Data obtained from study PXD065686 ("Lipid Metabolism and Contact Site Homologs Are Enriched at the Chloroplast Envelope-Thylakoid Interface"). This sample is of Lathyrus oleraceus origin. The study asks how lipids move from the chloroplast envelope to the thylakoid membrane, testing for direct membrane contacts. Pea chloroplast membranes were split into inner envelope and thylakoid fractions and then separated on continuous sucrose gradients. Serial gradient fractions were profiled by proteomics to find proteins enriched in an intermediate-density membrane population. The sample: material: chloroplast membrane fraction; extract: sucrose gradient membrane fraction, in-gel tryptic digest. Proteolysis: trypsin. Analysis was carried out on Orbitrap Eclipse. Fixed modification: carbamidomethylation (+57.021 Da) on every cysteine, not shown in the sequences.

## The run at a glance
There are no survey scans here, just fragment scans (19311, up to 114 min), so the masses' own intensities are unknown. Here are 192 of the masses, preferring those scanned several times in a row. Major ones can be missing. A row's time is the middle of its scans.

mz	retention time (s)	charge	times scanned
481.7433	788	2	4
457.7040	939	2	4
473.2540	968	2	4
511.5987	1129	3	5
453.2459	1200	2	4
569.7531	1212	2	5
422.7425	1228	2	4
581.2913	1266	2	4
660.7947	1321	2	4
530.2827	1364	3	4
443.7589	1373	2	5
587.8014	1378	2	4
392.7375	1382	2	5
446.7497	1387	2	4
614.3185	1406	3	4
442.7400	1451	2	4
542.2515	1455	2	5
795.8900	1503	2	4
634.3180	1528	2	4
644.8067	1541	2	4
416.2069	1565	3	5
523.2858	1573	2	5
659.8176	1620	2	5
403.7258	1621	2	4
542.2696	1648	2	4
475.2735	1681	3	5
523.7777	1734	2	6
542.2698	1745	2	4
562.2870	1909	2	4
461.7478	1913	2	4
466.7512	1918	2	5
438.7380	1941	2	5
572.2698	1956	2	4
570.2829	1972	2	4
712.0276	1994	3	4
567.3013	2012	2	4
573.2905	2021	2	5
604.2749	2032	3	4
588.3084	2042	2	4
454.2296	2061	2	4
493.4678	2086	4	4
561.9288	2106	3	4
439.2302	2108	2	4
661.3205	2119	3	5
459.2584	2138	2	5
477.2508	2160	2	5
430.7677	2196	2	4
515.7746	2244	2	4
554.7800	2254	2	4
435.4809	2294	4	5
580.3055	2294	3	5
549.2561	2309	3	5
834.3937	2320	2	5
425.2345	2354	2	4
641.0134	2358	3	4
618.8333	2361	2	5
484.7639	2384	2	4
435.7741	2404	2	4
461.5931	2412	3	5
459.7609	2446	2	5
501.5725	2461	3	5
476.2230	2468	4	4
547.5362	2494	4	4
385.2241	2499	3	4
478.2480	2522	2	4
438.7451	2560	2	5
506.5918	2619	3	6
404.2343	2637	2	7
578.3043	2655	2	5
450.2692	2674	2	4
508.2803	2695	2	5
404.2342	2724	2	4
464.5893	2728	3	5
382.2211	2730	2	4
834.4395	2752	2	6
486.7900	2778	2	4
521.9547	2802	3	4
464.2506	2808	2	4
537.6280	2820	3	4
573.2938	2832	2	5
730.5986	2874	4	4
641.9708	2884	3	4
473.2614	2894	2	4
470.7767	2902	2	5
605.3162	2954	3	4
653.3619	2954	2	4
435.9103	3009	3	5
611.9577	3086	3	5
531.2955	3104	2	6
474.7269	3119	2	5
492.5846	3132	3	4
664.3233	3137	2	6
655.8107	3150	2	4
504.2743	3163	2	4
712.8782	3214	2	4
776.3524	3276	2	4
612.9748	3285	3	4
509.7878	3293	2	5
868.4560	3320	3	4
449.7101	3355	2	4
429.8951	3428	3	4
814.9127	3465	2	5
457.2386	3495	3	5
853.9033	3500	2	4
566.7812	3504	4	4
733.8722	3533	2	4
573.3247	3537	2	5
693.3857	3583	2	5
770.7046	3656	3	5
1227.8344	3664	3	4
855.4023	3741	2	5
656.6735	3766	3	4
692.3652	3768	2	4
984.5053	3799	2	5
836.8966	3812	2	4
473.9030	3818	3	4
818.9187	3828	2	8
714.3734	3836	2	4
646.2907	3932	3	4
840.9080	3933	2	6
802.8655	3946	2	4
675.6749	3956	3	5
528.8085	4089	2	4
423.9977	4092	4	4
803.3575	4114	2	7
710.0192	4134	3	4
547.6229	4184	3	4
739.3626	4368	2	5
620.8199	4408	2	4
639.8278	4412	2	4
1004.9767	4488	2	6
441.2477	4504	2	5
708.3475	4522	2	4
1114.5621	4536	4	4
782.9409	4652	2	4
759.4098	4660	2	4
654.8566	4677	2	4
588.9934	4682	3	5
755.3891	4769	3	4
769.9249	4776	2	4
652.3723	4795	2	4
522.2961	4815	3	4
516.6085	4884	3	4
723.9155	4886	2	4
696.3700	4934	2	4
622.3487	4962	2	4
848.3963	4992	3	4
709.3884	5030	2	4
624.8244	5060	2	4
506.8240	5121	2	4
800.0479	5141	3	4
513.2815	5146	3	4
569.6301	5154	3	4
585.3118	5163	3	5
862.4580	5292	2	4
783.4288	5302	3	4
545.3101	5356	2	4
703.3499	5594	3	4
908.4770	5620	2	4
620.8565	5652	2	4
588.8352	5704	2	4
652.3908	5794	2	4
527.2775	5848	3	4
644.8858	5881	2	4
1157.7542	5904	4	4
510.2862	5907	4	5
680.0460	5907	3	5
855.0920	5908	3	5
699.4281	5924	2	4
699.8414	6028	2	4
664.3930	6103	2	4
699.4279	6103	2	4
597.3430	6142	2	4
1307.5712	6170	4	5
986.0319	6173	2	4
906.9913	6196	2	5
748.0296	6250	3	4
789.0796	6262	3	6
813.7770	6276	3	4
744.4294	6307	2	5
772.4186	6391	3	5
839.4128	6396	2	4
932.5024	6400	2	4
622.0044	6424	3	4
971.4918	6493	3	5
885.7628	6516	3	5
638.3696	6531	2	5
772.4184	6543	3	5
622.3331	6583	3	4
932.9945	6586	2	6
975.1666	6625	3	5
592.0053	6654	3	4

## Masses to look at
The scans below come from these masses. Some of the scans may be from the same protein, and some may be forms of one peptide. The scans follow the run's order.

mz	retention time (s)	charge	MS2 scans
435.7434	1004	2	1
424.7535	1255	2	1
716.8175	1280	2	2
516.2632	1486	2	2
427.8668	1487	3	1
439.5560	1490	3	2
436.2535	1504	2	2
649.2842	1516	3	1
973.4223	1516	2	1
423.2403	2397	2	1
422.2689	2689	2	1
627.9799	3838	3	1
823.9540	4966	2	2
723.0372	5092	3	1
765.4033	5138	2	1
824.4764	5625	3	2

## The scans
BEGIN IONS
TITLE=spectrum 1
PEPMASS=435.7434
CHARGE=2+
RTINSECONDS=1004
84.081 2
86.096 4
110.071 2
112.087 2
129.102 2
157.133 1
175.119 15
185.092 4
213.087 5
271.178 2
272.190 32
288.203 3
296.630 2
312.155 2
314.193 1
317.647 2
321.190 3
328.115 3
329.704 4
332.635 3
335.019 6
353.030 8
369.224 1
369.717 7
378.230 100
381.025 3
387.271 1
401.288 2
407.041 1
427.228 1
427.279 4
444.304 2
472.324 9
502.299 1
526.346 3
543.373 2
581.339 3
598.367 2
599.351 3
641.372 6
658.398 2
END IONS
Peak identities:
ion	m/z
imm L/I	86.096
imm R-17	112.087
y1	175.119
a2	185.092
b2	213.087
y4^2	272.190
int PDV	312.155
y2-17	314.193
y5-17^2	321.190
b3	328.115
y5^2	329.704
y6-18^2	369.224
y6-17^2	369.717
y6^2	378.230
parent-17^2	427.228
y3-17	427.279
y3	444.304
y4-17	526.346
y4	543.373
int PDVLR	581.339
y5-17	641.372
y5	658.398
Call: DPDVLRR
Probability: 98%
Runners-up: none
Source protein: Translocon at the outer membrane of chloroplasts 64 (TOC64, Q9MUK5)

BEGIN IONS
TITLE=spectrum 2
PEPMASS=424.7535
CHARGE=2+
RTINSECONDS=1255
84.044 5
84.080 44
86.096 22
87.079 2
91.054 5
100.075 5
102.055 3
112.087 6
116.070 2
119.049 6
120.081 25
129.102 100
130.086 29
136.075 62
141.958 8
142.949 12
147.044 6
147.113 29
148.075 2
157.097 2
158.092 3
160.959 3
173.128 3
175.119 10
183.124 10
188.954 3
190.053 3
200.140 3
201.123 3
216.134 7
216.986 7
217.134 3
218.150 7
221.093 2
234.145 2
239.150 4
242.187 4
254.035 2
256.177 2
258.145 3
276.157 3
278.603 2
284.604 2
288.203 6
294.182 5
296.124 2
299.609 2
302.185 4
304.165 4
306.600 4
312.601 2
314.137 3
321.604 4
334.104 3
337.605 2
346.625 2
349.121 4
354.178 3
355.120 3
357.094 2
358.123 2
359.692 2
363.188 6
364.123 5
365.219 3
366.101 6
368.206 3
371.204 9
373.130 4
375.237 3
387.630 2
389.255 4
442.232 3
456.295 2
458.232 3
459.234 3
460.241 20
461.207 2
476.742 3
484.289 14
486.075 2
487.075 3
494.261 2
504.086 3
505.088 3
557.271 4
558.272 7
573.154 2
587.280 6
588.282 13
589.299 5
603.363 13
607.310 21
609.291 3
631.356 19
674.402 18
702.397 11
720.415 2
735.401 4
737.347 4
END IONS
Peak identities:
ion	m/z
imm K-17	84.080
imm L/I	86.096
imm R-17	112.087
imm F	120.081
y1-18	129.102
y1-17	130.086
y1	147.113
y2-18	200.140
y2-17	201.123
y2	218.150
b2-17	239.150
b2	256.177
b3-17	354.178
y3	365.219
b3	371.204
a4	456.295
b4	484.289
a5	603.363
b5	631.356
a6	674.402
b6	702.397
Call: VRDLFAK
Probability: 95%
Runners-up: none
Source protein: ATP-dependent zinc metalloprotease FTSH 9 (KIW84_054568, A0A9D4WTE8)

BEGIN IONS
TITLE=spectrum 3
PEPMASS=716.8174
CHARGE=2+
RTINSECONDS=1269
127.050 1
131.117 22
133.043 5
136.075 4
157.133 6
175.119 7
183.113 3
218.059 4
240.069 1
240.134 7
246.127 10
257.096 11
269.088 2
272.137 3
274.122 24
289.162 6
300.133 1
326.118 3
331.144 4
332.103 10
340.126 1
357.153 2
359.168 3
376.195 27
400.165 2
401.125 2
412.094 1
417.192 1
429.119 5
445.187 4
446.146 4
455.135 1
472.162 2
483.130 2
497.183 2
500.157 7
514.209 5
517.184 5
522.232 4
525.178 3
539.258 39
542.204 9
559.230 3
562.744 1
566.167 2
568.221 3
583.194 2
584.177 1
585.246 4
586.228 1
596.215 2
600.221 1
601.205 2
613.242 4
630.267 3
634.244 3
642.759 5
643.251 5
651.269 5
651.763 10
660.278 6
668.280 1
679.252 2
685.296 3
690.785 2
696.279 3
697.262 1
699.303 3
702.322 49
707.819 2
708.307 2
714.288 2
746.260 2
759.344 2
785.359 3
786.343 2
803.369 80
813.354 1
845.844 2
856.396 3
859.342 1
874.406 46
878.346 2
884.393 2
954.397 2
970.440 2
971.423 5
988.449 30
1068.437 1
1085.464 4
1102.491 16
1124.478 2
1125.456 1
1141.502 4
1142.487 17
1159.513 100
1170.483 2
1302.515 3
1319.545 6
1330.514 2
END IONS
Peak identities:
ion	m/z
imm C(cam)	133.043
imm Y	136.075
y1	175.119
int CG	218.059
a2	246.127
y2-17	272.137
b2	274.122
y2	289.162
int NNA	300.133
b3	331.144
int CGN	332.103
int GNNA	357.153
y3-17	359.168
y3	376.195
a4	417.192
b4	445.187
int CGNN	446.146
y4-17	522.232
y4	539.258
b5-17	542.204
b5	559.230
b6-17	613.242
b6	630.267
y11-18^2	651.269
y11-17^2	651.763
y11^2	660.278
y5-17	685.296
y5	702.322
parent-18^2	707.819
parent-17^2	708.307
b7-17	714.288
y6-18	785.359
y6-17	786.343
y6	803.369
y7-18	856.396
y7	874.406
y8-18	970.440
y8-17	971.423
y8	988.449
y9-17	1085.464
y9	1102.491
y10-18	1141.502
y10-17	1142.487
y10	1159.513
y11-17	1302.515
y11	1319.545
Call: LCGNNATYYSNR
Probability: 99%
Runners-up: none
Source protein: Translocon at the outer membrane of chloroplasts 64 (TOC64, Q9MUK5)

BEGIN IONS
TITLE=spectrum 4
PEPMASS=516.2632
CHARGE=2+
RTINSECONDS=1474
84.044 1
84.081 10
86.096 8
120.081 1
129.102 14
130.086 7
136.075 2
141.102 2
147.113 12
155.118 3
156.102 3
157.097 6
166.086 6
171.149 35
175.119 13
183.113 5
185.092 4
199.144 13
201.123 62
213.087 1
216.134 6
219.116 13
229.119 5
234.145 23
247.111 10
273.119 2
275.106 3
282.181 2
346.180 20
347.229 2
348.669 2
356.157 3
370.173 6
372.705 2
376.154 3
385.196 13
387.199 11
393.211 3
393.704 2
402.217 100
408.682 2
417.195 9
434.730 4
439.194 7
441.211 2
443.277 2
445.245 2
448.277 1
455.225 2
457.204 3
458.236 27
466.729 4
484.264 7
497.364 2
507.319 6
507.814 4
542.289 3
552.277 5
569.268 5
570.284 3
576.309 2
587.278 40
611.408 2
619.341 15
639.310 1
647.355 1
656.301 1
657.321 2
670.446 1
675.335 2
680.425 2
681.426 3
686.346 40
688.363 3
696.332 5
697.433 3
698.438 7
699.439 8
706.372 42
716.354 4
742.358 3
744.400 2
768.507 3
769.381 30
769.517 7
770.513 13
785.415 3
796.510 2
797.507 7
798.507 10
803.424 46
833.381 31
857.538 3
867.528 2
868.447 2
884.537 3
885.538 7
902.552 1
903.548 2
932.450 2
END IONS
Peak identities:
ion	m/z
imm E-18	84.044
a2	171.149
y1	175.119
b2	199.144
y2-17	273.119
b3-64	282.181
b3	346.180
y3-17	370.173
int M(ox)VE	376.154
y7-64^2	385.196
y3	387.199
y7-17^2	408.682
y7^2	417.195
y8-64^2	434.730
y4-17	441.211
b4	445.245
y4	458.236
y8^2	466.729
parent-64^2	484.264
y5-18	569.268
y5	587.278
y6	686.346
y7-64	769.381
y7	833.381
y8-64	868.447
y8	932.450
Call: VVM(ox)VEAPDR
Probability: 99%
Runners-up: none
Source protein: ATP-dependent zinc metalloprotease FTSH 9 (KIW84_054568, A0A9D4WTE8)

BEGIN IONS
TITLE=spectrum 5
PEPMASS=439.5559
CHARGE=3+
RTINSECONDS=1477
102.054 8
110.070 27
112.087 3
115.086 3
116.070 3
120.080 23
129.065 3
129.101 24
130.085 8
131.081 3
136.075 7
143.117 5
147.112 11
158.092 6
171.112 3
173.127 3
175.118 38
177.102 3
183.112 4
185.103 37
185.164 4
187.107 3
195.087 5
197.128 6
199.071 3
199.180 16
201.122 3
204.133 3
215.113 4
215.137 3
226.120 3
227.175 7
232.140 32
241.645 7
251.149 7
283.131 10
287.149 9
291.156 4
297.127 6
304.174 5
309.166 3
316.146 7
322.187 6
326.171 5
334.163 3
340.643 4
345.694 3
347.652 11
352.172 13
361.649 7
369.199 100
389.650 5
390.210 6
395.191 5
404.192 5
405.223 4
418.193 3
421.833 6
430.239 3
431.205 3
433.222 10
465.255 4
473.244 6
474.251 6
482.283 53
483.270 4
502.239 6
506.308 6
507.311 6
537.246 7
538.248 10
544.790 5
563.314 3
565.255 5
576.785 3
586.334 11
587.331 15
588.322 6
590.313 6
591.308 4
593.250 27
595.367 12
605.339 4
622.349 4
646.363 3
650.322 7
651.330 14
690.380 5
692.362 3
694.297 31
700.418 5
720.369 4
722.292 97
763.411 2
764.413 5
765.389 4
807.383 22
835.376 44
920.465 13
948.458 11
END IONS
Peak identities:
ion	m/z
imm E	102.054
imm H	110.070
imm R-17	112.087
imm F	120.080
y1-17	158.092
y1	175.118
y3^2	185.103
int HG	195.087
int LI-28	199.180
y2-17	215.113
int LI	227.175
y2	232.140
y4^2	241.645
int IH	251.149
b2-17	287.149
b4^2	297.127
b2	304.174
y3-17	352.172
b5^2	361.649
y3	369.199
a3	405.223
b6^2	418.193
b3	433.222
y4-17	465.255
y4	482.283
a4	565.255
y9-17^2	576.785
b4	593.250
y5	595.367
a5	694.297
b5	722.292
a6	807.383
b6	835.376
a7	920.465
b7	948.458
Call: FRECELIHGR
Probability: 99%
Runners-up: none
Source protein: Chlorophyll a-b binding protein, chloroplastic (KIW84_076717, A0A9D5A3V3)

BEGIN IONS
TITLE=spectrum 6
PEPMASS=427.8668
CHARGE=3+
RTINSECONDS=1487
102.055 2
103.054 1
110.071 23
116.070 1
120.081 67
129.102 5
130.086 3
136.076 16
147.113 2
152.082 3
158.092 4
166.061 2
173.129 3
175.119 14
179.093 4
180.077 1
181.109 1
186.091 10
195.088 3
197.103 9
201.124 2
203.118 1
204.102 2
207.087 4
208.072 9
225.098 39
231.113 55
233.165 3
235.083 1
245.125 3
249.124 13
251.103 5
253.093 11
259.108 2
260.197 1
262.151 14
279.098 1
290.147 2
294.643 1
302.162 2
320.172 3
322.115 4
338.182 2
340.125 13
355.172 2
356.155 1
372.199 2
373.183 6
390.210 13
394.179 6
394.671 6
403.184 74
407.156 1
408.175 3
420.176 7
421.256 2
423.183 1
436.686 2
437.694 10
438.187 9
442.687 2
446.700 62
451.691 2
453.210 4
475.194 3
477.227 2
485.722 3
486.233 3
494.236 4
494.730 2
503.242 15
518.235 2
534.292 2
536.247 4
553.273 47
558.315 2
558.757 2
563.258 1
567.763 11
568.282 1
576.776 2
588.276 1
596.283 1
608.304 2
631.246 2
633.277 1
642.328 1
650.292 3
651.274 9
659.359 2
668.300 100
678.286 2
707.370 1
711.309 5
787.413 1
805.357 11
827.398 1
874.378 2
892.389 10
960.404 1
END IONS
Peak identities:
ion	m/z
a1	102.055
imm H	110.071
imm F	120.081
imm Y	136.076
y1-17	158.092
int LS-28	173.129
y1	175.119
int SH-28	197.103
int LS	201.124
int SH-18	207.087
int SH	225.098
y2-17	245.125
a2	249.124
int DY-28	251.103
int HD	253.093
b2-18	259.108
y2	262.151
int DY	279.098
int LSH-18	320.172
int SHD-18	322.115
int LSH	338.182
int SHD	340.125
b6-18^2	356.155
y3-18	372.199
y3-17	373.183
y6-18^2	394.179
y6-17^2	394.671
y6^2	403.184
int DYQ	407.156
b7-18^2	437.694
y7-17^2	438.187
b7^2	446.700
int LSHD	453.210
y8-18^2	494.236
y8-17^2	494.730
y8^2	503.242
y4-17	536.247
y4	553.273
y9^2	576.776
b5-18	596.283
y5-18	650.292
y5-17	651.274
y5	668.300
b6-18	711.309
y6	805.357
b7-18	874.378
b7	892.389
Call: EFLSHDYQSR
Probability: 99%
Runners-up: none
Source protein: Translocon at the outer membrane of chloroplasts 64 (TOC64, Q9MUK5)

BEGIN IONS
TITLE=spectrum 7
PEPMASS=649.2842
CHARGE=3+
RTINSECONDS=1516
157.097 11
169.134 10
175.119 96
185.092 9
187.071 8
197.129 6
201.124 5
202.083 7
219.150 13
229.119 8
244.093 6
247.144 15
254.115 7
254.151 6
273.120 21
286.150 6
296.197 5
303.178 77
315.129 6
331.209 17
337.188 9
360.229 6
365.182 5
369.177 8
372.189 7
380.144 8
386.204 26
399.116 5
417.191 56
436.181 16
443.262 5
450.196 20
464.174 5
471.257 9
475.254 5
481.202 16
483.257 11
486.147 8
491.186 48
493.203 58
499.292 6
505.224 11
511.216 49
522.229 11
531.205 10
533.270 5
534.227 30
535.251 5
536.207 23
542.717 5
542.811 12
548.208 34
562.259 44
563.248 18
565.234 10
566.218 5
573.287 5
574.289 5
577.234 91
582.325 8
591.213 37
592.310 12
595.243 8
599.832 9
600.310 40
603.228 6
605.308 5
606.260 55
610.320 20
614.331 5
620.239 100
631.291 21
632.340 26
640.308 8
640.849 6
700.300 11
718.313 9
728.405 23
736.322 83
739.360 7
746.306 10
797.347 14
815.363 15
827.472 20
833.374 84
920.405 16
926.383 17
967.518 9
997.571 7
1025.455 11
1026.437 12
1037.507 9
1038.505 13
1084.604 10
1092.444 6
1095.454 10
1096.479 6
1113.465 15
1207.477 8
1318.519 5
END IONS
Peak identities:
ion	m/z
y1	175.119
int GEG	244.093
int GPV	254.151
y5-17^2	273.120
y2-17	286.150
int PVV	296.197
y2	303.178
b4	315.129
y8^2	417.191
int PSSGSD	531.205
y5	562.259
a7	582.325
b7-18	592.310
y12-18^2	595.243
b7	610.320
y7	736.322
b8	739.360
y8-18	815.363
y8	833.374
y9	920.405
b11	1026.437
y11	1092.444
b12-18	1095.454
b12	1113.465
y12	1207.477
y13-18	1318.519
Call: AGEGPVVEDGDSPSSGSDQR
Probability: 99%
Runners-up: none
Source protein: ATP-dependent zinc metalloprotease FTSH 9 (KIW84_054568, A0A9D4WTE8)

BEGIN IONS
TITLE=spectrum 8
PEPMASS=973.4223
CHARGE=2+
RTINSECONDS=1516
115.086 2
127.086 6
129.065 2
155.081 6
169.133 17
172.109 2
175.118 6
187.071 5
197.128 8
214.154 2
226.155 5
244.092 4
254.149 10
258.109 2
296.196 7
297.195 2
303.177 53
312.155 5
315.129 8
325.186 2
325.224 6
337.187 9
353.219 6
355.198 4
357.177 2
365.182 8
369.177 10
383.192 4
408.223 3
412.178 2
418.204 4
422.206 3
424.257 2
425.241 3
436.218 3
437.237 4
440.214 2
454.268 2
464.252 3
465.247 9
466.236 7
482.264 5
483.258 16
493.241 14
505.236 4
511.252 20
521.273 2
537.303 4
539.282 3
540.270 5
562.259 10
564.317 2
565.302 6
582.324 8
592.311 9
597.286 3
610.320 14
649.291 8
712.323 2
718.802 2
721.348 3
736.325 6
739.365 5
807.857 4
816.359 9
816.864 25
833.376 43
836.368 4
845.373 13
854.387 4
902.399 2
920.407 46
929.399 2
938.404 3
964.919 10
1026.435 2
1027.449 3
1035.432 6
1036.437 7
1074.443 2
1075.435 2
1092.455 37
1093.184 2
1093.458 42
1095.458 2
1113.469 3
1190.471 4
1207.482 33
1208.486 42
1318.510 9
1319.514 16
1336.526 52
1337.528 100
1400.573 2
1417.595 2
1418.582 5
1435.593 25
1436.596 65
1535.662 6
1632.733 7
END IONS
The same neutral mass as scan 7, in a different charge state and at about the same time. The peaks in common include scan 7's y1, y2, y5, y7, y8, y9, y11 and y12.
Peak identities:
ion	m/z
int GP-28	127.086
b2	129.065
int GP	155.081
int PV-28	169.133
y1	175.118
int GE	187.071
int PV	197.128
int DQ	244.092
int GPV	254.149
b3	258.109
int PVV	296.196
y2	303.177
b4	315.129
int GPVV	353.219
int EGPV	383.192
b5	412.178
y3	418.204
int PVVE	425.241
a6	483.258
b6-18	493.241
y4	505.236
b6	511.252
int PVVED	540.270
y5	562.259
a7	582.324
b7-18	592.311
int PVVEDG	597.286
b7	610.320
y6	649.291
b8-18	721.348
y7	736.325
b8	739.365
y16^2	816.359
y8	833.376
b9	854.387
y9-18	902.399
y9	920.407
b11	1026.435
y10	1035.432
y10 iso1	1036.437
y11-18	1074.443
y11-17	1075.435
y11	1092.455
y11 iso1	1093.458
b12-18	1095.458
b12	1113.469
y12	1207.482
y12 iso1	1208.486
y13-18	1318.510
y13	1336.526
y14-18	1417.595
y14	1435.593
Call: AGEGPVVEDGDSPSSGSDQR
Probability: 99%
Runners-up: none
Source protein: ATP-dependent zinc metalloprotease FTSH 9 (KIW84_054568, A0A9D4WTE8)

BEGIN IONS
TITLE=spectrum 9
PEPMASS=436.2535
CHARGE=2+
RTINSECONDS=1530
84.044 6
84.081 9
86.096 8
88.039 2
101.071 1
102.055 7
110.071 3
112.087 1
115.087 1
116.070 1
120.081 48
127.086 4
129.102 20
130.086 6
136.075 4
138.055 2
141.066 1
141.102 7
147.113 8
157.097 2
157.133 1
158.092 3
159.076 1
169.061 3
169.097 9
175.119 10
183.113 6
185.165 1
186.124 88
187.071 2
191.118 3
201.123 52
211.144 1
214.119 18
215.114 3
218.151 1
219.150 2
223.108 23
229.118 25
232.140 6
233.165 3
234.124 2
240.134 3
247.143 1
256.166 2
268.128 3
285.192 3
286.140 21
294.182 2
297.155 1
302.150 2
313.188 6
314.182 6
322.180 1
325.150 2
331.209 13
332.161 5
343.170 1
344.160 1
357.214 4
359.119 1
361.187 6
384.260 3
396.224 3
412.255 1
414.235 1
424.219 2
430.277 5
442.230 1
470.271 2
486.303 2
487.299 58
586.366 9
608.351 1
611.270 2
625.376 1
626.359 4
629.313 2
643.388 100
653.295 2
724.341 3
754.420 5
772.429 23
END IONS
Peak identities:
ion	m/z
imm E-18	84.044
imm E	102.055
imm R-17	112.087
int GV-28	129.102
int GV	157.097
y1-17	158.092
int EG-28	159.076
int EG-18	169.061
y1	175.119
int EG	187.071
a2	201.123
int GVG	214.119
y2-17	215.114
b2	229.118
y2	232.140
int VGV	256.166
b3-18	268.128
b3	286.140
int GVGV	313.188
y3-17	314.182
y3	331.209
a5	414.235
b5-18	424.219
y4	430.277
b5	442.230
y5-17	470.271
y5	487.299
y6	586.366
y7-17	626.359
y7	643.388
y8-18	754.420
y8	772.429
Call: VEGVGVVGR
Probability: 99%
Runners-up: none
Source protein: NAD(P)H-quinone oxidoreductase subunit H, chloroplastic (ndhH, A0A0F6NFX6)

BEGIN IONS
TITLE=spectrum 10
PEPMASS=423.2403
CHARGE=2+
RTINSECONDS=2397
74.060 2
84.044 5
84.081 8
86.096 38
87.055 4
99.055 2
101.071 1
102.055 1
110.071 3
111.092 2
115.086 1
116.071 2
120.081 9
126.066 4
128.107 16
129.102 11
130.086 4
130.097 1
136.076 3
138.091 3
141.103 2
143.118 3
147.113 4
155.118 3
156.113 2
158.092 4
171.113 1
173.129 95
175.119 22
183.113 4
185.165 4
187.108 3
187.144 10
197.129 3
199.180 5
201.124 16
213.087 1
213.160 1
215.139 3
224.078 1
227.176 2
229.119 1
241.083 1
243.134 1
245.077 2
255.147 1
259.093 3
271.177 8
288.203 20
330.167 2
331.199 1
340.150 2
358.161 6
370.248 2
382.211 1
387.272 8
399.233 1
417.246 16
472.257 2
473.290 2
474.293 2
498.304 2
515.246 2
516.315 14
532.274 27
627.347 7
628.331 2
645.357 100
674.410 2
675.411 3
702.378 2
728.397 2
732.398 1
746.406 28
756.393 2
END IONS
Peak identities:
ion	m/z
imm T	74.060
imm E-18	84.044
imm L/I	86.096
imm E	102.055
y1-17	158.092
a2	173.129
y1	175.119
b2-18	183.113
b2	201.124
int EL-28	215.139
int EV	229.119
int EL	243.134
y2-17	271.177
y2	288.203
b3	330.167
int EVE-18	340.150
int EVE	358.161
y3-18	399.233
y3	417.246
y4-18	498.304
y4	516.315
y5-18	627.347
y5-17	628.331
y5	645.357
y6-18	728.397
y6	746.406
Call: VTEVELR
Probability: 98%
Runners-up: none
Source protein: Coiled-coil domain-containing protein (KIW84_050018, A0A9D5ABG0)

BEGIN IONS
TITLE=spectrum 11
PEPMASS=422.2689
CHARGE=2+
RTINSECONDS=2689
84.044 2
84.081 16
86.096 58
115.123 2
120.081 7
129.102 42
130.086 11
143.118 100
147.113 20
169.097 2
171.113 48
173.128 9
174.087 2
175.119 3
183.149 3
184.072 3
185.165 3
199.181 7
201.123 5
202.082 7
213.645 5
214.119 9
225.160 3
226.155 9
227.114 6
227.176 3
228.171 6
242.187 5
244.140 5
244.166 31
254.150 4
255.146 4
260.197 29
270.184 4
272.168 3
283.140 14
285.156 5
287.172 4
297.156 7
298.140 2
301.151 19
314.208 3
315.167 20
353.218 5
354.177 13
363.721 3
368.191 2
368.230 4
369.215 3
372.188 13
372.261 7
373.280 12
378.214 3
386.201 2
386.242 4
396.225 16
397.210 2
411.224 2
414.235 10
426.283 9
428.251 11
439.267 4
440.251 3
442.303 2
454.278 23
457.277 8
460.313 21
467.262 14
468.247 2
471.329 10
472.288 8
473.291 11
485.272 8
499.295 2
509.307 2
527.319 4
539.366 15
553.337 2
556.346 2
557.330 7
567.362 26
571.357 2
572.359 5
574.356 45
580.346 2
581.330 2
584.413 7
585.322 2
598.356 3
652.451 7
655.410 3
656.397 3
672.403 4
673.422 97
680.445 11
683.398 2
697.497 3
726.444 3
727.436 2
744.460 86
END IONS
Peak identities:
ion	m/z
imm K-17	84.081
imm L/I	86.096
y1-18	129.102
y1-17	130.086
a2	143.118
y1	147.113
b2	171.113
int SL-28	173.128
int NS-28	174.087
int NS-18	184.072
int LL-28	199.181
int SL	201.123
int NS	202.082
int VN	214.119
int LL	227.176
a3	242.187
y2	260.197
b3	270.184
int VNS-18	283.140
int AVN	285.156
int NSL-18	297.156
int VNS	301.151
int SLL	314.208
int NSL	315.167
int AVNS	372.188
y3	373.280
int VNSL	414.235
int NSLL	428.251
y4-18	442.303
y4	460.313
y5-18	556.346
y5-17	557.330
y5	574.356
y6-18	655.410
y6-17	656.397
y6	673.422
y7-18	726.444
y7-17	727.436
y7	744.460
Call: VAVNSLLK
Probability: 99%
Runners-up: none
Source protein: Translocon at the outer membrane of chloroplasts 64 (TOC64, Q9MUK5)
Further peaks fit a co-eluting peptide: SRPLLLIVKPK [z=3] - b2 244.140, y2 244.166, y3 372.261, b4 454.278, y4 471.329, b5 567.362, y5 584.413, b6 680.445, y6 697.497

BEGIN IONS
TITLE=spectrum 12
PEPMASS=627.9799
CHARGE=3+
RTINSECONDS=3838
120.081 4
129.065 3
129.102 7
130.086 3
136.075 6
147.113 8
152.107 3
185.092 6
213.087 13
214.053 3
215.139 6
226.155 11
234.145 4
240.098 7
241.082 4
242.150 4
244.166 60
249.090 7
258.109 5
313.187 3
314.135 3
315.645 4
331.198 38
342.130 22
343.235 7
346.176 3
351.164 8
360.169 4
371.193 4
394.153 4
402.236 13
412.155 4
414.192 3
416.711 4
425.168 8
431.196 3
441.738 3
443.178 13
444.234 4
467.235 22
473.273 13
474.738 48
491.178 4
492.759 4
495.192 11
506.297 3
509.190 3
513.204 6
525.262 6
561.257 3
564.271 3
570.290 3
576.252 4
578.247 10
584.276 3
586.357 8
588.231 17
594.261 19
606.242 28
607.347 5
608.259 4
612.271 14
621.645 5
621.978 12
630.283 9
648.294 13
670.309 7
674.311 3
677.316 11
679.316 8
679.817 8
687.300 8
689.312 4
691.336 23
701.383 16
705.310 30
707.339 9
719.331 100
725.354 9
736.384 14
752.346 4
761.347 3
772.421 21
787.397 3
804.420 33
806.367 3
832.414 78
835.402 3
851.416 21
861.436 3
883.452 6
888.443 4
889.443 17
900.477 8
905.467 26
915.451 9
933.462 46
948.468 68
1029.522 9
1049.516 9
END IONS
Peak identities:
ion	m/z
y1-18	129.102
y1-17	130.086
imm Y	136.075
y1	147.113
b2-64	185.092
y2	234.145
b2	249.090
y3-18	313.187
y3	331.198
int LQE	371.193
y4	402.236
b3	412.155
y9-18^2	441.738
y5	473.273
b4-18	495.192
b4	513.204
y11-18^2	570.290
a5	584.276
y6	586.357
b5-18	594.261
b5	612.271
parent-18^3	621.978
y7	701.383
b6-18	707.339
b6	725.354
y8	772.421
b7-18	835.402
y9-17	883.452
y9	900.477
y10	1029.522
Call: TM(ox)YTVLQEQADIAAPSK
Probability: 99%
Runners-up: none
Source protein: Translocon at the outer membrane of chloroplasts 64 (TOC64, Q9MUK5)

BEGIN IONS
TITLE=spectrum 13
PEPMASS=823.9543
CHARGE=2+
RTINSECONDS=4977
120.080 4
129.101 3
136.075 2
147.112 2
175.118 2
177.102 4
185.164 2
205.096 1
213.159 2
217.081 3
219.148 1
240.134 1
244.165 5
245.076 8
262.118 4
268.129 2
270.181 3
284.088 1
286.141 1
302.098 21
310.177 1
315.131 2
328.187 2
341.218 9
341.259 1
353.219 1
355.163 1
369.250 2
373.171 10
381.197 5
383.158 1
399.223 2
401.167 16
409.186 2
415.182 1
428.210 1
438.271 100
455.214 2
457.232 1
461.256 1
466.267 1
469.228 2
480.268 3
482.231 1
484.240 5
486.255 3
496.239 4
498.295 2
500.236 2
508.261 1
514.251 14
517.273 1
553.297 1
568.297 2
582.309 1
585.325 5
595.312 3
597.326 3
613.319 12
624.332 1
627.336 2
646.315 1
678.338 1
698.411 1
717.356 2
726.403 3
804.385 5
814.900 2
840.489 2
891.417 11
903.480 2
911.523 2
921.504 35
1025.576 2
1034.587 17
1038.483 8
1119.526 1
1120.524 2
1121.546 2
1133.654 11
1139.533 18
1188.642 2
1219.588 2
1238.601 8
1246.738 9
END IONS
Peak identities:
ion	m/z
y1-18	129.101
y1	147.112
int VL-28	185.164
int VL	213.159
a2	217.081
y2	244.165
b2	245.076
int EGV-18	268.129
int GVL	270.181
b3-18	284.088
int EGV	286.141
b3	302.098
y3	341.218
int GVLV	369.250
a4	373.171
b4-18	383.158
int EGVL	399.223
b4	401.167
y4	438.271
y9^2	461.256
int PTVAD	484.240
a5	486.255
b5-18	496.239
b5	514.251
y5	553.297
a6	585.325
b6-18	595.312
b6	613.319
y6	624.332
a7	698.411
b7	726.403
y9	921.504
y10	1034.587
y11	1133.654
y12	1246.738
Call: DEGVLVIPTVADPPPK
Probability: 99%
Runners-up: none
Source protein: Translocon at the outer membrane of chloroplasts 64 (TOC64, Q9MUK5)

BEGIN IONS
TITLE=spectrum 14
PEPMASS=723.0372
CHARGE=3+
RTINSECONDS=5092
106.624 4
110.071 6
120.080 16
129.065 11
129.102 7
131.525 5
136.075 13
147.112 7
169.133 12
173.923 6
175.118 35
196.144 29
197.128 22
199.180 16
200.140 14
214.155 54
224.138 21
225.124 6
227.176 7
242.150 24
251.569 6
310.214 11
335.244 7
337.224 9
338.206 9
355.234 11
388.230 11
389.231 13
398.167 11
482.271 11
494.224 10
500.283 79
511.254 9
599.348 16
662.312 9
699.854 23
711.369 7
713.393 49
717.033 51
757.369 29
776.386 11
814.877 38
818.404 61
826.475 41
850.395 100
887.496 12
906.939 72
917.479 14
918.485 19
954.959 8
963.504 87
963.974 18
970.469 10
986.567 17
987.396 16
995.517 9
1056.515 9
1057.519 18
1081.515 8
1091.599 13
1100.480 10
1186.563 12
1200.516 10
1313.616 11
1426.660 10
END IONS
Peak identities:
ion	m/z
imm H	110.071
imm F	120.080
int VP-28	169.133
y1	175.118
int VP	197.128
int II-28	199.180
a2	214.155
b2-18	224.138
b2-17	225.124
int II	227.176
b2	242.150
int VPL	310.214
b3-18	337.224
b3-17	338.206
b3	355.234
y8^2	482.271
y4	500.283
y5	599.348
b11-18^2	662.312
y11^2	699.854
y6	713.393
parent-18^3	717.033
y12^2	757.369
y13^2	814.877
y7	826.475
y14^2	850.395
y15^2	906.939
y16-17^2	954.959
y9	1091.599
b10-18	1186.563
Call: QIIIADDCFQHLNVPLDR
Probability: 99%
Runners-up: none
Source protein: Translocon at the outer membrane of chloroplasts 64 (TOC64, Q9MUK5)

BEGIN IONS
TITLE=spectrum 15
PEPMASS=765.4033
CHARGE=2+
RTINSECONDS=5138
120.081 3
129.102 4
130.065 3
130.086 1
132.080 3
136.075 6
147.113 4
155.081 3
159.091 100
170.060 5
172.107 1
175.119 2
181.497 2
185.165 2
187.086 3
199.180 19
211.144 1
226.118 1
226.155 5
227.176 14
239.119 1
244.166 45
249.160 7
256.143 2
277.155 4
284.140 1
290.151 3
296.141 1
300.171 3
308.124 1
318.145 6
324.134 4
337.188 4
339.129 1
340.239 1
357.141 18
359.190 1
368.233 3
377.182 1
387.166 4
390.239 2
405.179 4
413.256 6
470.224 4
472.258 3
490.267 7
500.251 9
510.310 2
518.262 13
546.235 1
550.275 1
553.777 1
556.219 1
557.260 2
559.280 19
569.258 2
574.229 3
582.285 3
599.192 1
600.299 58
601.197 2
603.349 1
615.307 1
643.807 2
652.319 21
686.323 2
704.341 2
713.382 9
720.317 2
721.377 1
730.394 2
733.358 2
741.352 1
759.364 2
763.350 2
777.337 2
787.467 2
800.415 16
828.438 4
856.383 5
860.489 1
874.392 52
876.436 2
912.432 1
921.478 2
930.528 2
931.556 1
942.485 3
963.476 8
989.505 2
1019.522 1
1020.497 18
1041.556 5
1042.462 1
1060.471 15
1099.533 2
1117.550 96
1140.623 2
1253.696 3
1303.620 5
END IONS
Peak identities:
ion	m/z
y1-18	129.102
y1-17	130.086
imm Y	136.075
y1	147.113
int PG	155.081
imm W	159.091
a2	199.180
int LP	211.144
y2-18	226.155
b2	227.176
y2	244.166
int WP-28	256.143
int WP	284.140
int LW	300.171
int GYS	308.124
int PGY	318.145
int PGSD	357.141
y3	359.190
int PGYS	405.179
b3	413.256
b4	510.310
int PGYSL	518.262
y11-18^2	550.275
y11^2	559.280
y6-18	582.285
y6	600.299
y12-17^2	643.807
y12^2	652.319
y7	713.382
b6	730.394
y8	800.415
y9	963.476
y10	1020.497
y11-18	1099.533
y11	1117.550
y12	1303.620
Call: LLWPGYSLPGSDPK
Probability: 99%
Runners-up: none
Source protein: ATP-dependent zinc metalloprotease FTSH 9 (KIW84_054568, A0A9D4WTE8)

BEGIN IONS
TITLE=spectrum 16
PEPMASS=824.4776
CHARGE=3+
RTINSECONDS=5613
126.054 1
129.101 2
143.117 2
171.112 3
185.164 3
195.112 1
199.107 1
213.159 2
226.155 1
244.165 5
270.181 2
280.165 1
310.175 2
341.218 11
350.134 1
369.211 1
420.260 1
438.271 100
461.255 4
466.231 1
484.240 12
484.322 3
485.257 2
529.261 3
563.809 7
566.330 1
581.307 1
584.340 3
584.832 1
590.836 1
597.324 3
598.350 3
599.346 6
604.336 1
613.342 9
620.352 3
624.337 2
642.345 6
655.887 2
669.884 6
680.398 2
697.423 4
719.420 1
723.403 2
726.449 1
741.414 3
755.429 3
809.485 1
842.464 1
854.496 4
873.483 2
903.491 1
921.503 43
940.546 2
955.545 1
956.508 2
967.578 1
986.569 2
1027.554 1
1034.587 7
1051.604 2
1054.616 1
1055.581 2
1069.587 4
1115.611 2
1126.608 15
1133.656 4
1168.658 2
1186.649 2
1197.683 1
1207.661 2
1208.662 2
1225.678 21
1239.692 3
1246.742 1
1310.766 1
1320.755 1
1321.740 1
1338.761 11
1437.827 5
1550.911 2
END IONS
Relative to scan 13, this peptide measures about 824.52 Da heavier. The peaks in common include that scan's y3, y4, y6, y9, y9^2, y10, y11 and y12. Moved by the same mass: that scan's b2 to 1069.587 (b10 here), b3 to 1126.608 (b11 here), b4 to 1225.678 (b12 here), b5 to 1338.761 (b13 here), b6 to 1437.827 (b14 here).
Peak identities:
ion	m/z
y1-18	129.101
a2	143.117
b2	171.112
int VL-28	185.164
int PP	195.112
int PT	199.107
int VL	213.159
y2-18	226.155
y2	244.165
b3	270.181
y3	341.218
int PTVA	369.211
y4-18	420.260
y4	438.271
y9^2	461.255
int PTVAD	484.240
b11^2	563.809
b6-18	566.330
b6	584.340
b12-18^2	604.336
b12^2	613.342
y6	624.337
b13^2	669.884
b7-17	680.398
b7	697.423
b14^2	719.420
y7	723.403
y9-18	903.491
y9	921.503
b9	940.546
y10	1034.587
b10	1069.587
b11	1126.608
y11	1133.656
a12	1197.683
b12-18	1207.661
b12-17	1208.662
b12	1225.678
y12	1246.742
a13	1310.766
b13-18	1320.755
b13-17	1321.740
b13	1338.761
b14	1437.827
b15	1550.911
Call: VAVNSLLKDEGVLVIPTVADPPPK
Probability: 99%
Runners-up: none
Source protein: Translocon at the outer membrane of chloroplasts 64 (TOC64, Q9MUK5)
Further peaks fit a co-eluting peptide: YGELAEIM(ox)EIPVLR [z=2] - b3 350.134, y4 484.322, y6 726.449, y7 873.483, y8 986.569, y9 1115.611, y10 1186.649

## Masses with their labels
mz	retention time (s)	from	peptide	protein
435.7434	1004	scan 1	DPDVLRR	TOC64
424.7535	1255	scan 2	VRDLFAK	ATP-dependent zinc metalloprotease FTSH 9 (A0A9D4WTE8)
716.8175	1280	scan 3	LCGNNATYYSNR	TOC64
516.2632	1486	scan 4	VVM(ox)VEAPDR	ATP-dependent zinc metalloprotease FTSH 9 (A0A9D4WTE8)
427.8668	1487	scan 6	EFLSHDYQSR	TOC64
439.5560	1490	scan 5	FRECELIHGR	Chlorophyll a-b binding protein, chloroplastic (A0A9D5A3V3)
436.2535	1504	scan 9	VEGVGVVGR	ndhH
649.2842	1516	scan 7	AGEGPVVEDGDSPSSGSDQR	ATP-dependent zinc metalloprotease FTSH 9 (A0A9D4WTE8)
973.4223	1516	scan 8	AGEGPVVEDGDSPSSGSDQR	ATP-dependent zinc metalloprotease FTSH 9 (A0A9D4WTE8)
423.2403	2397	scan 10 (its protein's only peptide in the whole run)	VTEVELR	Coiled-coil domain-containing protein (A0A9D5ABG0) (rests on one peptide)
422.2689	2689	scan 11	VAVNSLLK	TOC64
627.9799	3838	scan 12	TM(ox)YTVLQEQADIAAPSK	TOC64
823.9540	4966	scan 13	DEGVLVIPTVADPPPK	TOC64
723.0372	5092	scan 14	QIIIADDCFQHLNVPLDR	TOC64
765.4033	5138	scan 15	LLWPGYSLPGSDPK	ATP-dependent zinc metalloprotease FTSH 9 (A0A9D4WTE8)
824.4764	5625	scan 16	VAVNSLLKDEGVLVIPTVADPPPK	TOC64

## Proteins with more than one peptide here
- Scans 1, 3, 6, 11, 12, 13, 14 and 16: 8 peptides of Translocon at the outer membrane of chloroplasts 64 (TOC64, Q9MUK5). These scans cover residues 211-217, 235-252, 364-387, 392-401, 449-465 and 506-517 of its 593 residues.
- Scans 2, 4, 7, 8 and 15: 4 peptides of ATP-dependent zinc metalloprotease FTSH 9 (KIW84_054568, A0A9D4WTE8). These scans cover residues 79-98, 142-155, 392-398 and 476-484 of its 802 residues.